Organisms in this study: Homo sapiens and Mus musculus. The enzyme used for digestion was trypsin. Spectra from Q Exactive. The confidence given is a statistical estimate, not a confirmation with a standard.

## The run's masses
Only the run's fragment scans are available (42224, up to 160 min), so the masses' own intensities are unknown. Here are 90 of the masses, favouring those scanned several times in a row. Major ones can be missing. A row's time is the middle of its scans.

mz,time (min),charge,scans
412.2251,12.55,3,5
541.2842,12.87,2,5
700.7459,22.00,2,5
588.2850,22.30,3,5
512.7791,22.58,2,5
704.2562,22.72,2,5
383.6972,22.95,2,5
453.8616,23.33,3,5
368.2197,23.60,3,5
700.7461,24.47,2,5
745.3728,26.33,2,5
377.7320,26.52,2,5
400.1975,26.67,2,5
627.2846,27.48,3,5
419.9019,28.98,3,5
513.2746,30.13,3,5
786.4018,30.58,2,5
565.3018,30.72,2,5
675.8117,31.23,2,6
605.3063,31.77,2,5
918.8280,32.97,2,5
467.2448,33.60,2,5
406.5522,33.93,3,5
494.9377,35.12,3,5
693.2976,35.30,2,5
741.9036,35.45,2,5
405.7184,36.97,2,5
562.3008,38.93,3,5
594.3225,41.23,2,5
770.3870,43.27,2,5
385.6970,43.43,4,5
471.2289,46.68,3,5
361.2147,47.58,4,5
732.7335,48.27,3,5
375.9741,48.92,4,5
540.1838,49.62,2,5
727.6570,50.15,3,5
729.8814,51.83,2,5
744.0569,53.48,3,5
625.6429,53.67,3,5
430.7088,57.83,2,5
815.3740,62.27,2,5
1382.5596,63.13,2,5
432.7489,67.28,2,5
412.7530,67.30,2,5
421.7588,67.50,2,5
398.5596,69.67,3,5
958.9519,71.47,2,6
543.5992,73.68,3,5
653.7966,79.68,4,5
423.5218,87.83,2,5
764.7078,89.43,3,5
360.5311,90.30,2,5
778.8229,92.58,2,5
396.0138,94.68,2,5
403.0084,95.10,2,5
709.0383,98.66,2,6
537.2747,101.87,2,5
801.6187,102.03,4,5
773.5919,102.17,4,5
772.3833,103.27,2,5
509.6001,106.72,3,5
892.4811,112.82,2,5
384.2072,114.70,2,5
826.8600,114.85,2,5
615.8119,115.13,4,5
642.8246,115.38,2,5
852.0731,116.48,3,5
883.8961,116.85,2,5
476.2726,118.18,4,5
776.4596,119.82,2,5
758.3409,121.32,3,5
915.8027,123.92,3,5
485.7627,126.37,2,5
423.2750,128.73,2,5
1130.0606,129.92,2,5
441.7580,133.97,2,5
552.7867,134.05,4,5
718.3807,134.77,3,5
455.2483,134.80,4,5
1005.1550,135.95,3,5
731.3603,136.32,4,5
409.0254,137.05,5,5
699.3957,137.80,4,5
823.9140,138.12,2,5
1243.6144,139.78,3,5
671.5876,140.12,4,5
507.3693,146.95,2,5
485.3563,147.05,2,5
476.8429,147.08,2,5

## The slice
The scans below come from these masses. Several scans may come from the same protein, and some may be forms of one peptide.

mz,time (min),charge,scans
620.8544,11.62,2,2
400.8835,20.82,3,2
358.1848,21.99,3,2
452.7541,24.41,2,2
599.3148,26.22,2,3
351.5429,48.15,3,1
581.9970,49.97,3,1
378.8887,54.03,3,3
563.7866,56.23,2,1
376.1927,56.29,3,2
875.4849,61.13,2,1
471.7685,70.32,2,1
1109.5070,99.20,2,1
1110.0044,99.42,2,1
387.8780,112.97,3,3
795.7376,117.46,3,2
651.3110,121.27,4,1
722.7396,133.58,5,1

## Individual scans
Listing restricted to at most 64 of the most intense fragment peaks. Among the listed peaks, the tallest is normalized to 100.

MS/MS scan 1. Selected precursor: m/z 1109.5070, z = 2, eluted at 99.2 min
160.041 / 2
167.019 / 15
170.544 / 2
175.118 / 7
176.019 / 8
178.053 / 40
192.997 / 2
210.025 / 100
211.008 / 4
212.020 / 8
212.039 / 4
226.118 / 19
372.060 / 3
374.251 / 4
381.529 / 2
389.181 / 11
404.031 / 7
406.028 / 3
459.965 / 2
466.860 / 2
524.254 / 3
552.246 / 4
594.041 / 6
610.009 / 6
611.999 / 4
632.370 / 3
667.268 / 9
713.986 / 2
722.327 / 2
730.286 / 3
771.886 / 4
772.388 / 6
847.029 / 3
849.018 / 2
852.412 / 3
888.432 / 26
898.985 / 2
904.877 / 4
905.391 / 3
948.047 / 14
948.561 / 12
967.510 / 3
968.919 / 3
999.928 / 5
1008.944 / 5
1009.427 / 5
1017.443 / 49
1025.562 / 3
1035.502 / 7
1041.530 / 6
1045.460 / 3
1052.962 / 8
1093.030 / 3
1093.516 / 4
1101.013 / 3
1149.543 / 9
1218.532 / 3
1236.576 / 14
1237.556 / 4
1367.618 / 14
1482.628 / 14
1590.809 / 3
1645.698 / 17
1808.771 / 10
Assignment: IAPQYYDMSNFPQC[+57.0215]EAKR (confident, 99%)
From: ATP-dependent RNA helicase DHX15 (DHX15, O43143)
What each peak is:
175.12 y1 +R
374.25 y3 +AK
888.43 y7
1035.50 y8 +F
1149.54 y9 +N
1236.58 y10 +S
1367.62 y11 +M
1482.63 y12 +D
1645.70 y13 +Y
1808.77 y14 +Y
904.88 y14(2+)
968.92 y15(2+) +Q
1017.44 y16(2+) +P
1052.96 y17(2+) +A
389.18 internal PQY
552.25 internal PQYY
667.27 internal PQYYD

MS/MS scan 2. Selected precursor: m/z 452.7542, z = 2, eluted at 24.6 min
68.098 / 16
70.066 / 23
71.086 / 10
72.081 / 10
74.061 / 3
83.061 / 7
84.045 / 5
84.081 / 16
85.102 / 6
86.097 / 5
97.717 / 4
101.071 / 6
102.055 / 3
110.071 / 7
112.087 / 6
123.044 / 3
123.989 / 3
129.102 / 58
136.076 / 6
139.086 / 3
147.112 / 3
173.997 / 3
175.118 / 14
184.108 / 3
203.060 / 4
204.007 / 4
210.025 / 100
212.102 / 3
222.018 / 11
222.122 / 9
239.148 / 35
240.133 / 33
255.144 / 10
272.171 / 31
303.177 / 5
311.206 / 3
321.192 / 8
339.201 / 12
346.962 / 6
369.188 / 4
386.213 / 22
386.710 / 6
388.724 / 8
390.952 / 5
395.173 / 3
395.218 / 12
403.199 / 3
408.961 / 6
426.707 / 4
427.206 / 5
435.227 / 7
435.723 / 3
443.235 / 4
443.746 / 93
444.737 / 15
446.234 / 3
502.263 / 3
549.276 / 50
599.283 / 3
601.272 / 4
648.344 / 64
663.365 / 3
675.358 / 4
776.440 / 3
Assignment: QKVYNPR (confident, 99%)
From: ATP-dependent RNA helicase DHX15 (DHX15, O43143)
What each peak is:
175.12 y1 +R
272.17 y2 +P
386.21 y3 +N
549.28 y4 +Y
648.34 y5 +V
776.44 y6 +K
388.72 y6(2+)
255.14 y2-NH3
369.19 y3-NH3
239.15 b2-H2O
240.13 b2-NH3
339.20 b3-NH3
502.26 b4-NH3
101.07 a1
443.75 precursor-H2O(2+)
184.11 internal NP-CO
212.10 internal NP
70.07 imm. P
72.08 imm. V
84.05 imm. Q-NH3
84.08 imm. K-NH3
112.09 imm. R-NH3
136.08 imm. Y

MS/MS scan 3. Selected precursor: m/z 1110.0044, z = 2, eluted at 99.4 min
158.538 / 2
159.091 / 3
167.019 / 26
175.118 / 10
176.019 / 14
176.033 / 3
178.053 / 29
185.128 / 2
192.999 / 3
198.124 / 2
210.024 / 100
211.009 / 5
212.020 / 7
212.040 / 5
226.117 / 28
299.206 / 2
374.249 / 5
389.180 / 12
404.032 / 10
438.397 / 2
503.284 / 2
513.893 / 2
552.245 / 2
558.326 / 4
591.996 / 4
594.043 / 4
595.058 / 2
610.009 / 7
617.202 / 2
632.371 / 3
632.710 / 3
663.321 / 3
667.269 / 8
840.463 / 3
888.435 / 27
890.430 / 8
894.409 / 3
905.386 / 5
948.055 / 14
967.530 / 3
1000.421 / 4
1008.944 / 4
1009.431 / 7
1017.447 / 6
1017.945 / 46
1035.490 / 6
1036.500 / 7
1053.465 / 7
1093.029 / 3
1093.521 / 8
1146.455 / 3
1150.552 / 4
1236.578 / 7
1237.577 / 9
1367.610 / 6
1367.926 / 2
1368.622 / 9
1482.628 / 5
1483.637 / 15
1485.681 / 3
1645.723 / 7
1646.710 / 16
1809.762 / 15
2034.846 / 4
Compared with scan 1, this peptide measures about 0.99 Da heavier. Recurring here: that scan's y1, y3, y7 and y8. Moved by the same mass: that scan's y9 to 1150.55, y10 to 1237.58, y11 to 1368.62, y12 to 1483.64, y13 to 1646.71.
Assignment: IAPQYYDMSN[+0.9840]FPQC[+57.0215]EAKR (probable, 90%)
From: ATP-dependent RNA helicase DHX15 (DHX15, O43143)
What each peak is:
175.12 y1 +R
374.25 y3 +AK
503.28 y4 +E
663.32 y5 +C[+57.0215]
888.44 y7 +PQ
1035.49 y8 +F
1150.55 y9 +N[+0.9840]
1237.58 y10 +S
1368.62 y11 +M
1483.64 y12 +D
1646.71 y13 +Y
1809.76 y14 +Y
905.39 y14(2+)
2034.85 y16 +PQ
1017.95 y16(2+)
1053.47 y17(2+) +A
185.13 b2 +IA
1008.94 y16-H2O(2+)
1009.43 y16-NH3(2+)
389.18 internal PQY
552.25 internal PQYY
1036.50 y8 iso1

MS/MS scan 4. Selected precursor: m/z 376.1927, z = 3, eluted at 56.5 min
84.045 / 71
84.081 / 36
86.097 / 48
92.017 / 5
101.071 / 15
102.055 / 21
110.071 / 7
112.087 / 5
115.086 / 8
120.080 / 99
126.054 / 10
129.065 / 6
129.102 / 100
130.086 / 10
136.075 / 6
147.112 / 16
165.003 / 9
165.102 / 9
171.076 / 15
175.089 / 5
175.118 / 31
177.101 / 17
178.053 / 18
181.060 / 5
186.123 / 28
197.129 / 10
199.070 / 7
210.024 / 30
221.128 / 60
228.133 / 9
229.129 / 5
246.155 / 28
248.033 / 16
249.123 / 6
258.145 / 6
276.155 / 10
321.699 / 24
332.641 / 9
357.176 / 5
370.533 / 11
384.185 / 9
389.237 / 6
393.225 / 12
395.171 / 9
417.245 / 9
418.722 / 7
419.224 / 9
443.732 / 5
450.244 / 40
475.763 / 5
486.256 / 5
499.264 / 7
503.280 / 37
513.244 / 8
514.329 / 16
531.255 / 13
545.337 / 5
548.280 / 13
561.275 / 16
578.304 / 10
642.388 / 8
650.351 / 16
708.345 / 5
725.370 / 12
Assignment: ESGKFQGFAR (confident, 99%)
From: YTH domain-containing protein 1 (YTHDC1, Q96MU7)
What each peak is:
175.12 y1 +R
246.16 y2 +A
393.23 y3 +F
450.24 y4 +G
578.30 y5 +Q
725.37 y6 +F
499.26 y9(2+) +SGK
229.13 y2-NH3
561.28 y5-NH3
708.35 y6-NH3
418.72 y7-NH3(2+)
199.07 b2-H2O
384.19 b4-H2O
531.26 b5-H2O
102.06 a1
84.05 imm. E-H2O
84.08 imm. K-NH3
101.07 imm. Q
112.09 imm. R-NH3
120.08 imm. F

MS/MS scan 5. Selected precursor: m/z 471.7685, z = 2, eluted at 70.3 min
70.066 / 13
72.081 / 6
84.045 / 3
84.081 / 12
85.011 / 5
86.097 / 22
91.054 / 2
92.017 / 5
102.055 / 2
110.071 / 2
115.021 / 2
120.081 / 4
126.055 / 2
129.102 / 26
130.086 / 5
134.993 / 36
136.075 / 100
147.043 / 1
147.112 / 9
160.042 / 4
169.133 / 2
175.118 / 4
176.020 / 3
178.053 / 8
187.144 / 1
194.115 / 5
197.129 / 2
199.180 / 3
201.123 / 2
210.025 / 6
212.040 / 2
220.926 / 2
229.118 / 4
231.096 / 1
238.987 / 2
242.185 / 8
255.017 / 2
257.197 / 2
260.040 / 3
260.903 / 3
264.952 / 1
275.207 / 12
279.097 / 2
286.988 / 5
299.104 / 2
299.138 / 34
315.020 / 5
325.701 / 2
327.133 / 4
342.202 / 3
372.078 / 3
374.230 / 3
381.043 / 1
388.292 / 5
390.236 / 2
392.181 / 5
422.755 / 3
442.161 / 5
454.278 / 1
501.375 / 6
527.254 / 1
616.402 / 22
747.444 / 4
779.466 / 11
Assignment: YYDILKK (probable, 95%)
From: ATP-dependent RNA helicase DHX15 (DHX15, O43143) (or a close relative)
What each peak is:
147.11 y1 +K
275.21 y2 +K
388.29 y3 +L
501.38 y4 +I
616.40 y5 +D
779.47 y6 +Y
390.24 y6(2+)
327.13 b2 +YY
442.16 b3 +D
129.10 y1-H2O
130.09 y1-NH3
257.20 y2-H2O
299.14 a2
201.12 internal DI-CO
229.12 internal DI
242.19 internal LK
279.10 internal YD
342.20 internal DIL
392.18 internal YDI
84.08 imm. K-NH3
86.10 imm. L/I
136.08 imm. Y

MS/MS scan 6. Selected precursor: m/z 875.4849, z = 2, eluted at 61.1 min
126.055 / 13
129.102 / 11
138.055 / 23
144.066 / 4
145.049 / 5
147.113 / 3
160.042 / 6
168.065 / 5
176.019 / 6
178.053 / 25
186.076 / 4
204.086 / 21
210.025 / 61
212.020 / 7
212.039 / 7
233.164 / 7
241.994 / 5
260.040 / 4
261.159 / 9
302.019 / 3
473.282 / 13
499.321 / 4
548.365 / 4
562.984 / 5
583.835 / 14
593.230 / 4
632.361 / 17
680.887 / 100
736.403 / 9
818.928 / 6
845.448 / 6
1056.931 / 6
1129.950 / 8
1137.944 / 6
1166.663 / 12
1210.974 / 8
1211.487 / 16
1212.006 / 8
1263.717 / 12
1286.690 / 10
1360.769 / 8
Assignment: IFEPPPPKKQN[+0.9840]GAIGR (probable, 90%)
From: ATP-dependent RNA helicase DHX15 (DHX15, O43143)
What each peak is:
473.28 y5
1166.66 y11
583.84 y11(2+)
1263.72 y12 +P
632.36 y12(2+)
1360.77 y13 +P
680.89 y13(2+)
261.16 b2 +IF
736.40 y14-H2O(2+)
233.16 a2

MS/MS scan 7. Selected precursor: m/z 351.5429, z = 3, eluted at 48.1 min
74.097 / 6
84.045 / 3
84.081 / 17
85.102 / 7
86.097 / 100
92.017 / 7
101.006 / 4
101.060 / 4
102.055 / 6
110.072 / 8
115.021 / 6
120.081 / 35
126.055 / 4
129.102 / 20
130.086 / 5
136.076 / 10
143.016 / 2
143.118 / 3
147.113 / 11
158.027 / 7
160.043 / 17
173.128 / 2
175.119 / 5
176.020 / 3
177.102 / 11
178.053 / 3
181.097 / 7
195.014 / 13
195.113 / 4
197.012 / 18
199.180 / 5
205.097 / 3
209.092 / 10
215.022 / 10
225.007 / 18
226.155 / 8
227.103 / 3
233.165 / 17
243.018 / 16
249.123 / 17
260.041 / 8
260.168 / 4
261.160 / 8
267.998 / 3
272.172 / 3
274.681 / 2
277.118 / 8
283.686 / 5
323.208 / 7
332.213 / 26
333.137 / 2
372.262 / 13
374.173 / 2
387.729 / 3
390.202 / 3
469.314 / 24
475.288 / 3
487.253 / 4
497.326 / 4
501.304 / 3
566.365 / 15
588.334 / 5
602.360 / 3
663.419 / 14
Compared with scan 6, the neutral mass is about 697.35 Da lighter. Shared peaks include scan 6's b2. Moved by the same mass, divided by the ion's charge: that scan's y11 to 469.31 (y4 here), y12 to 566.37 (y5 here), y12(2+) to 283.69 (y5(2+) here), y13 to 663.42 (y6 here), y13(2+) to 332.21 (y6(2+) here).
Assignment: IFEPPPPKK (confident, 99%)
From: ATP-dependent RNA helicase DHX15 (DHX15, O43143)
What each peak is:
147.11 y1 +K
372.26 y3 +PK
469.31 y4 +P
566.37 y5 +P
283.69 y5(2+)
663.42 y6 +P
332.21 y6(2+)
261.16 b2 +IF
390.20 b3 +E
487.25 b4 +P
129.10 y1-H2O
130.09 y1-NH3
387.73 y7-H2O(2+)
233.17 a2
195.11 internal PP
209.09 internal EP-H2O
226.16 internal PK
227.10 internal EP
249.12 internal FE-CO
277.12 internal FE
323.21 internal PPK
374.17 internal FEP
84.05 imm. E-H2O
84.08 imm. K-NH3
86.10 imm. L/I
102.06 imm. E
120.08 imm. F

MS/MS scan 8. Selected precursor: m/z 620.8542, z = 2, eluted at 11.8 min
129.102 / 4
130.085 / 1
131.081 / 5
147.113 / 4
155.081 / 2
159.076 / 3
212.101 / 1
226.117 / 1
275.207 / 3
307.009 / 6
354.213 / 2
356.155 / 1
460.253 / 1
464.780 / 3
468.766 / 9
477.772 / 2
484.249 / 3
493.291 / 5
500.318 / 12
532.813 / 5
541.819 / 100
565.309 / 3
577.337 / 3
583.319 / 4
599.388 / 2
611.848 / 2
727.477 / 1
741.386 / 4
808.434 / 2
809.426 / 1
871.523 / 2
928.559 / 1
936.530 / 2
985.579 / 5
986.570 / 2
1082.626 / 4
Assignment: SAPGGGSKVPQKK (confident, 99%)
From: Nucleophosmin (NPM1, P06748)
What each peak is:
147.11 y1 +K
275.21 y2 +K
500.32 y4 +PQ
599.39 y5 +V
727.48 y6 +K
871.52 y8 +GS
928.56 y9 +G
464.78 y9(2+)
985.58 y10 +G
493.29 y10(2+)
1082.63 y11 +P
541.82 y11(2+)
577.34 y12(2+) +A
159.08 b2 +SA
741.39 b9
129.10 y1-H2O
130.09 y1-NH3
532.81 y11-H2O(2+)
131.08 a2
611.85 precursor-H2O(2+)
155.08 internal PG
212.10 internal PGG
226.12 internal PQ
354.21 internal PQK
356.16 internal PGGGS
484.25 internal PGGGSK

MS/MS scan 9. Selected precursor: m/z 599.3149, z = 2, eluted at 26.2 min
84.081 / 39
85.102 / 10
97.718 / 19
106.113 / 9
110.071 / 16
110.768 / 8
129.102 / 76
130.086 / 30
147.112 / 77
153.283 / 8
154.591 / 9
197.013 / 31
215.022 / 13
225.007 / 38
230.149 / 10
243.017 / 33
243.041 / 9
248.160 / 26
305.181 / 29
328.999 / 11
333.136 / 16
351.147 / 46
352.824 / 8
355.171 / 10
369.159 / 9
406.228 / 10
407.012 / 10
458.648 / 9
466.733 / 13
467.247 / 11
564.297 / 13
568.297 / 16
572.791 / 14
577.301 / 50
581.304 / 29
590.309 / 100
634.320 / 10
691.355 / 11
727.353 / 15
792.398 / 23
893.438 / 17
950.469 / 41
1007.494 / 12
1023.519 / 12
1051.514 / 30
Assignment: TGGRVYGTTGTK (confident, 99%)
From: Pre-mRNA 3'-end-processing factor FIP1 (FIP1L1, Q6UN15)
What each peak is:
147.11 y1 +K
248.16 y2 +T
305.18 y3 +G
406.23 y4 +T
564.30 y6 +GT
727.35 y7 +Y
691.36 b7
792.40 b8 +T
893.44 b9 +T
950.47 b10 +G
1051.51 b11 +T
129.10 y1-H2O
130.09 y1-NH3
230.15 y2-H2O
355.17 b4-NH3
466.73 b10-H2O(2+)
1023.52 a11
590.31 precursor-H2O(2+)
84.08 imm. K-NH3

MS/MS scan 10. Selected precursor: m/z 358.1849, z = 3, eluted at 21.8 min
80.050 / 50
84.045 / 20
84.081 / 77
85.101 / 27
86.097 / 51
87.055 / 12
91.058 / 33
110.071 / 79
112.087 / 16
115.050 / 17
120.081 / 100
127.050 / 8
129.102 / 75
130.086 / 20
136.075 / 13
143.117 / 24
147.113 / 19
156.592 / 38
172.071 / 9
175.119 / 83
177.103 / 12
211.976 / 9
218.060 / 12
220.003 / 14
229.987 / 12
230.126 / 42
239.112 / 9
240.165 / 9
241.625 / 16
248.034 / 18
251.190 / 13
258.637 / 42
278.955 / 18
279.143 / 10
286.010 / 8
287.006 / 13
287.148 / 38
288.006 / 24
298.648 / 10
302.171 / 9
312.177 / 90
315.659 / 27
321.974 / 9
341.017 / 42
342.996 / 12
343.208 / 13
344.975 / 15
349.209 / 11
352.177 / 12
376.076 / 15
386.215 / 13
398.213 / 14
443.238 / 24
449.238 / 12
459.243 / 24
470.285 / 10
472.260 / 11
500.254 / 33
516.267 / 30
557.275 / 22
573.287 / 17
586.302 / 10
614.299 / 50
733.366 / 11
Assignment: unknown

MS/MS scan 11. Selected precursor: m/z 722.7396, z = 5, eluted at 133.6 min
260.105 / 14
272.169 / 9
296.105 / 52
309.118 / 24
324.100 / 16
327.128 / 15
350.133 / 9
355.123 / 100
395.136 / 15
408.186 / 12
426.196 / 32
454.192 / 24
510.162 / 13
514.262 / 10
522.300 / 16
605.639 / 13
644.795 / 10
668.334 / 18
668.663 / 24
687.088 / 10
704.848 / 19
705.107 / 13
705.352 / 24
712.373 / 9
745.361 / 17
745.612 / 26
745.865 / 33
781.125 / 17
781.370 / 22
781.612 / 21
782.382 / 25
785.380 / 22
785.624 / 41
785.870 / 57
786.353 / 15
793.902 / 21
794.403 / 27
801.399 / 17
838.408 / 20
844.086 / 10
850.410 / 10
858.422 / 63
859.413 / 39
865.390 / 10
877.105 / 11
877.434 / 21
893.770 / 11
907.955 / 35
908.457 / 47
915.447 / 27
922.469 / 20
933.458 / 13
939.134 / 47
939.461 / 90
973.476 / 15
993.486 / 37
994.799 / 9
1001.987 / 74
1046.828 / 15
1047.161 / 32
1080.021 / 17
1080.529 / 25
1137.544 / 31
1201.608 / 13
Assignment: EAGDVC[+57.0215]YADVQKDGVGMVEYLRKEDMEYALR (confident, 99%)
From: Serine/arginine-rich splicing factor 9 (SRSF9, Q13242)
What each peak is:
522.30 y4
782.38 y6 +ME
712.37 y11(2+)
793.90 y12(2+) +Y
858.42 y13(2+) +E
907.96 y14(2+) +V
605.64 y14(3+)
973.48 y15(2+) +M
1001.99 y16(2+) +G
668.33 y16(3+)
1080.02 y18(2+) +GV
1137.54 y19(2+) +D
1201.61 y20(2+) +K
801.40 y20(3+)
844.09 y21(3+) +Q
877.11 y22(3+) +V
915.45 y23(3+) +D
939.13 y24(3+) +A
993.49 y25(3+) +Y
1046.83 y26(3+) +C[+57.0215]
785.38 y12-NH3(2+)
355.12 b4-H2O
454.19 b5-H2O
260.11 internal VC[+57.0215]
296.11 internal C[+57.0215]Y-CO
324.10 internal C[+57.0215]Y
350.13 internal YAD
395.14 internal C[+57.0215]YA
510.16 internal C[+57.0215]YAD
668.66 y16(3+) iso1
794.40 y12(2+) iso1
877.43 y22(3+) iso1
908.46 y14(2+) iso1
939.46 y24(3+) iso1
1047.16 y26(3+) iso1
1080.53 y18(2+) iso1

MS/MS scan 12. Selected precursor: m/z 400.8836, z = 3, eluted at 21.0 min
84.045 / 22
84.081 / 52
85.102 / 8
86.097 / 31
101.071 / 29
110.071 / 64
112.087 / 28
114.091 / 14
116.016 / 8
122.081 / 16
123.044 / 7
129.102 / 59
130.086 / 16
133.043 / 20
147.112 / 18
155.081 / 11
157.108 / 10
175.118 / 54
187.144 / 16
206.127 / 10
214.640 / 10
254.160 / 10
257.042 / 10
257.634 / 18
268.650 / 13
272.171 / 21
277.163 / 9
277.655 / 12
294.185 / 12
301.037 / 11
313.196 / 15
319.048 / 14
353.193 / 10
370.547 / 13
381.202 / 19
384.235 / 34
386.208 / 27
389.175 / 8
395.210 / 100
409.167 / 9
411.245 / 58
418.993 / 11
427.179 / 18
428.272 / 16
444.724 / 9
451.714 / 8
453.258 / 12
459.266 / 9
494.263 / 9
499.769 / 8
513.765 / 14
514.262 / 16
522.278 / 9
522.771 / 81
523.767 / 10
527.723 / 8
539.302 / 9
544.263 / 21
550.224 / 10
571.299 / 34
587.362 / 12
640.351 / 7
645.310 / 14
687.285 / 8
Assignment: RGVAC[+57.0215]TQPRR (confident, 99%)
From: ATP-dependent RNA helicase DHX15 (DHX15, O43143)
What each peak is:
175.12 y1 +R
428.27 y3 +PR
214.64 y3(2+)
444.72 y7(2+)
494.26 y8(2+) +V
522.77 y9(2+) +G
313.20 b3 +RGV
384.24 b4 +A
544.26 b5 +C[+57.0215]
645.31 b6 +T
513.77 b9(2+) +QPR
157.11 y1-H2O
411.25 y3-NH3
206.13 y3-NH3(2+)
539.30 y4-NH3
640.35 y5-NH3
514.26 y9-NH3(2+)
395.21 precursor-NH3(3+)
84.05 imm. Q-NH3
101.07 imm. Q
112.09 imm. R-NH3
133.04 imm. C(cam)

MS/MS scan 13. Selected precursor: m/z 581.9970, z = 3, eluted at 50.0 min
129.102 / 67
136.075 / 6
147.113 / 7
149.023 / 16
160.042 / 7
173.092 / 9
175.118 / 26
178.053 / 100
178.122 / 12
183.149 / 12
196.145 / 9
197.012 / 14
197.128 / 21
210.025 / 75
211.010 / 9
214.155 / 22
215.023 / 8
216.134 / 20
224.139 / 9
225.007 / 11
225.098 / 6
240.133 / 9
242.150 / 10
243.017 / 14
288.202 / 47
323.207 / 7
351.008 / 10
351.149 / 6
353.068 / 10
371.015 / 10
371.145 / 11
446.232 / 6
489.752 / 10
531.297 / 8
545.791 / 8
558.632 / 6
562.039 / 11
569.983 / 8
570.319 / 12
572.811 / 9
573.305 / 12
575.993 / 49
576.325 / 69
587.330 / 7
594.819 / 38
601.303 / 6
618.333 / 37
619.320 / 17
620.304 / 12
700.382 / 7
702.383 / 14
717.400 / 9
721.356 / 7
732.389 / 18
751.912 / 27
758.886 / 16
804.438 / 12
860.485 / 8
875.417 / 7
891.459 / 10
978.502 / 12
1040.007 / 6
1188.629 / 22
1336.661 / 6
Assignment: QLVSKPLSSSVSNNKR (confident, 99%)
From: YTH domain-containing protein 1 (YTHDC1, Q96MU7)
What each peak is:
175.12 y1 +R
531.30 y4 +NNK
618.33 y5 +S
717.40 y6 +V
804.44 y7 +S
891.46 y8 +S
446.23 y8(2+)
978.50 y9 +S
489.75 y9(2+)
1188.63 y11 +PL
594.82 y11(2+)
702.38 y13(2+) +SK
751.91 y14(2+) +V
242.15 b2 +QL
601.30 y5-NH3
700.38 y6-NH3
224.14 b2-H2O
323.21 b3-H2O
214.16 a2
575.99 precursor-H2O(3+)
576.33 precursor-NH3(3+)

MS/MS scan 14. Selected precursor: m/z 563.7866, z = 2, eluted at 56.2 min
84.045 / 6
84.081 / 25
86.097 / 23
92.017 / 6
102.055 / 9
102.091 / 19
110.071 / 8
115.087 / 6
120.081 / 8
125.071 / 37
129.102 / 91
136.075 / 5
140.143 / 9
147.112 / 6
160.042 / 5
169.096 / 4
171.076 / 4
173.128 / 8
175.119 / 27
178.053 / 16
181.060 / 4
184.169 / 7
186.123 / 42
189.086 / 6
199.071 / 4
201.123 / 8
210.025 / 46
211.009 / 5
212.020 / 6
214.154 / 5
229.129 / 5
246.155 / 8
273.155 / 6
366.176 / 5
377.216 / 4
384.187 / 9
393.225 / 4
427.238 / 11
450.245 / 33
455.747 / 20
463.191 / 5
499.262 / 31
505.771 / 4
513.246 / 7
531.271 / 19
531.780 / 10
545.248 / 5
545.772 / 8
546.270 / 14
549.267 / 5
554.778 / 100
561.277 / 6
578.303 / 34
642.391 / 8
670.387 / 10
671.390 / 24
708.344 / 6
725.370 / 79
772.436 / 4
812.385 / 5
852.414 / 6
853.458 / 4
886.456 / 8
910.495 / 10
Same neutral mass as scan 4, at another charge and at about the same time. The peaks in common include that scan's y1, y2, y3, y4, y5, y6 and y9(2+).
Assignment: ESGKFQGFAR (confident, 99%)
From: YTH domain-containing protein 1 (YTHDC1, Q96MU7)
What each peak is:
175.12 y1 +R
246.16 y2 +A
393.23 y3 +F
450.25 y4 +G
578.30 y5 +Q
725.37 y6 +F
853.46 y7 +K
427.24 y7(2+)
910.50 y8 +G
455.75 y8(2+)
499.26 y9(2+) +S
549.27 b5
229.13 y2-NH3
561.28 y5-NH3
708.34 y6-NH3
199.07 b2-H2O
384.19 b4-H2O
102.06 a1
189.09 a2
554.78 precursor-H2O(2+)
186.12 internal GK
273.16 internal SGK
84.05 imm. E-H2O
84.08 imm. K-NH3
120.08 imm. F

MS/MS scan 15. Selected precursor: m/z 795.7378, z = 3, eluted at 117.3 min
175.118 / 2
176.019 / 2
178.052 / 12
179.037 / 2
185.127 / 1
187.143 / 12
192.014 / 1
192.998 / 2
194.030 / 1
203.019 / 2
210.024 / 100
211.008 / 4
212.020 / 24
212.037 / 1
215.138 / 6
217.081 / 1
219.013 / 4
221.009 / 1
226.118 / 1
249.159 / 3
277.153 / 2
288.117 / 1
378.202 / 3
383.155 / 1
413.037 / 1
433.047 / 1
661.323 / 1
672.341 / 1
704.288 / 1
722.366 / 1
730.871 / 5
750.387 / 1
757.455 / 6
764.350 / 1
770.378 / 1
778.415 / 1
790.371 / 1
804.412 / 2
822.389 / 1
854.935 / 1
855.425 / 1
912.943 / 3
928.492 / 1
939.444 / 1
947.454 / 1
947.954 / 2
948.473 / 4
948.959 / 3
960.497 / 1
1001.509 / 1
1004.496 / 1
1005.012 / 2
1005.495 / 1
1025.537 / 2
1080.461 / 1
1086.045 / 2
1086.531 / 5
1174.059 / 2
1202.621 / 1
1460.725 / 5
Assignment: DFILSKGYEM[+15.9949]PGIIERLC[+57.0215]AR isolated at M+1 (possible, 55%); or DFILSKGYEMP[+15.9949]GIIERLC[+57.0215]AR isolated at M+1 (unlikely, 5%)
From: Putative protein FAM47D (FAM47DP, A6NHR8), if the peptide is right
What each peak is (best match):
175.12 y1 +R
804.41 y6
1460.73 y12
730.87 y12(2+)
948.47 y16(2+)
1005.01 y17(2+) +L
855.43 b15(2+)
722.37 y12-NH3(2+)

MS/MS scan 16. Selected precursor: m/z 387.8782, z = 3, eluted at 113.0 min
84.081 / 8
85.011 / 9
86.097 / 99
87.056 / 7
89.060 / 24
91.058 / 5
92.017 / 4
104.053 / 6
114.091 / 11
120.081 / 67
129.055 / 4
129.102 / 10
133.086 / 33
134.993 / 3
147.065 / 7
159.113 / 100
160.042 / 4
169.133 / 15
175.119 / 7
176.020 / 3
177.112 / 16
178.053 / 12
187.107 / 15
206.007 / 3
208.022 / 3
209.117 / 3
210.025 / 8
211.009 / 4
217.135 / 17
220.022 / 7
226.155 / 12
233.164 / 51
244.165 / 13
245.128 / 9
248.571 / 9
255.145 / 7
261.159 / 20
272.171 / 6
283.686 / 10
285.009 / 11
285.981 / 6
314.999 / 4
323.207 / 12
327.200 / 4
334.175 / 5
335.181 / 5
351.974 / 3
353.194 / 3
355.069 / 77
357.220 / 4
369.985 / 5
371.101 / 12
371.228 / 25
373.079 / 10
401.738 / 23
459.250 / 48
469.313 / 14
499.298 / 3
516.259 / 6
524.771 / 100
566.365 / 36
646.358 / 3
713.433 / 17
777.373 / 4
Assignment: IMDRFNLPR (confident, 99%)
From: ATP-dependent RNA helicase DHX15 (DHX15, O43143)
What each peak is:
175.12 y1 +R
272.17 y2 +P
499.30 y4 +NL
401.74 y6(2+) +RF
459.25 y7(2+) +D
524.77 y8(2+) +M
245.13 b2 +IM
516.26 b4 +DR
777.37 b6 +FN
255.15 y2-NH3
217.14 a2
86.10 imm. L/I
87.06 imm. N
104.05 imm. M
120.08 imm. F

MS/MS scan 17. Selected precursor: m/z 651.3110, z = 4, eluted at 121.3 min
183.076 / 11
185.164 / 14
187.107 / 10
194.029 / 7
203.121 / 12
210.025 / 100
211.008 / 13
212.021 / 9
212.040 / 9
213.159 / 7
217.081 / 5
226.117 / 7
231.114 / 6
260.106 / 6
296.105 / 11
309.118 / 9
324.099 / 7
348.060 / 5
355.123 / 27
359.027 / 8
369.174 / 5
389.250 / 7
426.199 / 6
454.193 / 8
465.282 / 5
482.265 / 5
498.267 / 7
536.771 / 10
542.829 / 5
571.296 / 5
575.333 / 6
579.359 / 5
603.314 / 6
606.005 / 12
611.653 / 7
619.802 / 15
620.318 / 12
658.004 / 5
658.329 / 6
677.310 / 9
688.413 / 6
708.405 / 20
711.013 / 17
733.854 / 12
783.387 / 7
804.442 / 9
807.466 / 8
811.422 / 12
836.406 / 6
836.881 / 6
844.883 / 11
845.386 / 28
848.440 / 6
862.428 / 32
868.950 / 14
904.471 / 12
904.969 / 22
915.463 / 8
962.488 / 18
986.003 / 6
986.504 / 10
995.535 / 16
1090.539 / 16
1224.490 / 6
Compared with scan 11, this peptide measures about 1007.45 Da lighter. Shifted by that mass, divided by the ion's charge: scan 11's y16(2+) to 498.27 (y8(2+) here), y24(3+) to 603.31 (y16(3+) here), y26(3+) to 711.01 (y18(3+) here).
Assignment: EAGDVC[+57.0215]YADVQKDGVGMVEYLRK (probable, 90%)
From: Serine/arginine-rich splicing factor 9 (SRSF9, Q13242)
What each peak is:
579.36 y4
708.41 y5 +E
807.47 y6 +V
995.54 y8 +GM
498.27 y8(2+)
868.95 y15(2+)
904.47 y16(2+) +A
603.31 y16(3+)
986.00 y17(2+) +Y
711.01 y18(3+) +C[+57.0215]
183.08 b2-H2O
355.12 b4-H2O
454.19 b5-H2O
904.97 y16(2+) iso1
986.50 y17(2+) iso1

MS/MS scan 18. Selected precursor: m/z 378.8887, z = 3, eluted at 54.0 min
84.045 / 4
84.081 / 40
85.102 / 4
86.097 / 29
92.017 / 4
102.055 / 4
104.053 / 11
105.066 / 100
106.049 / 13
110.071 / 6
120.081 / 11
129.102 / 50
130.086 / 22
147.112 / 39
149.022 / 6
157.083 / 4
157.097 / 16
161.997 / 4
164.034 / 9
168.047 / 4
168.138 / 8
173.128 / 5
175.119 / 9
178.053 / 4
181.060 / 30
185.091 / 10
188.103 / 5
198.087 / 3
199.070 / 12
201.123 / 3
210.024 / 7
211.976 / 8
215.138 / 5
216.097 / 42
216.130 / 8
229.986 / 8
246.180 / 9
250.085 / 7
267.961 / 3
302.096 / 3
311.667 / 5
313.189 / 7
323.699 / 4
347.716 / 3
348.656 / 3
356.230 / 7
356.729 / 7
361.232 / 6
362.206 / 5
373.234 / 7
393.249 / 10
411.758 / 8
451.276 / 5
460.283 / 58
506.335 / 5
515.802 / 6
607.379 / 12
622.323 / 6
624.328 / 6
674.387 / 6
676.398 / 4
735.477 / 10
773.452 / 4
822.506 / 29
Assignment: SQPSKTLFVK (confident, 99%)
From: Nucleolin (NCL, P19338)
What each peak is:
147.11 y1 +K
246.18 y2 +V
393.25 y3 +F
506.34 y4 +L
607.38 y5 +T
735.48 y6 +K
822.51 y7 +S
411.76 y7(2+)
460.28 y8(2+) +P
216.10 b2 +SQ
129.10 y1-H2O
130.09 y1-NH3
451.28 y8-H2O(2+)
515.80 y9-NH3(2+)
198.09 b2-H2O
199.07 b2-NH3
188.10 a2
313.19 internal PSK
362.21 internal TLF
674.39 internal PSKTLF
84.05 imm. Q-NH3
84.08 imm. K-NH3
86.10 imm. L/I
120.08 imm. F

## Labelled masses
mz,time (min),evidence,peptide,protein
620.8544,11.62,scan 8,SAPGGGSKVPQKK,NPM1
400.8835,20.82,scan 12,RGVAC[+57.0215]TQPRR,DHX15
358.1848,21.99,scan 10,unassigned,-
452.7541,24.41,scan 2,QKVYNPR,DHX15
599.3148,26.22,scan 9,TGGRVYGTTGTK,FIP1L1
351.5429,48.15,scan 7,IFEPPPPKK,DHX15
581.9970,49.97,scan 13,QLVSKPLSSSVSNNKR,YTHDC1
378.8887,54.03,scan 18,SQPSKTLFVK,NCL
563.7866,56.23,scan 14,ESGKFQGFAR,YTHDC1
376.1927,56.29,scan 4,ESGKFQGFAR,YTHDC1
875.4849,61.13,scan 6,IFEPPPPKKQN[+0.9840]GAIGR,DHX15
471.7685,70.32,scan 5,YYDILKK,DHX15 (or a close relative)
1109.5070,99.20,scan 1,IAPQYYDMSNFPQC[+57.0215]EAKR,DHX15
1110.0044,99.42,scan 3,IAPQYYDMSN[+0.9840]FPQC[+57.0215]EAKR,DHX15
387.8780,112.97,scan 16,IMDRFNLPR,DHX15
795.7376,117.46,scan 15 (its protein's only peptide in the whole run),DFILSKGYEM[+15.9949]PGIIERLC[+57.0215]AR isolated at M+1 (uncertain),"FAM47DP, if the peptide is right (rests on one peptide)"
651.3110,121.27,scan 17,EAGDVC[+57.0215]YADVQKDGVGMVEYLRK,SRSF9
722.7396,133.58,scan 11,EAGDVC[+57.0215]YADVQKDGVGMVEYLRKEDMEYALR,SRSF9

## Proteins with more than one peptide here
- Scans 1, 2, 3, 5, 6, 7, 12 and 16: 7 peptides of ATP-dependent RNA helicase DHX15 (DHX15, O43143). These scans cover residues 127-133, 186-195, 400-415, 444-450, 667-675 and 761-778 of its 795 residues. 1 of the peptides could also come from a close relative.
- Scans 4, 13 and 14: 2 peptides of YTH domain-containing protein 1 (YTHDC1, Q96MU7). These scans cover residues 68-83 and 405-414 of its 727 residues.
- Scans 11 and 17: 2 peptides of Serine/arginine-rich splicing factor 9 (SRSF9, Q13242). These scans cover residues 133-163 of its 221 residues.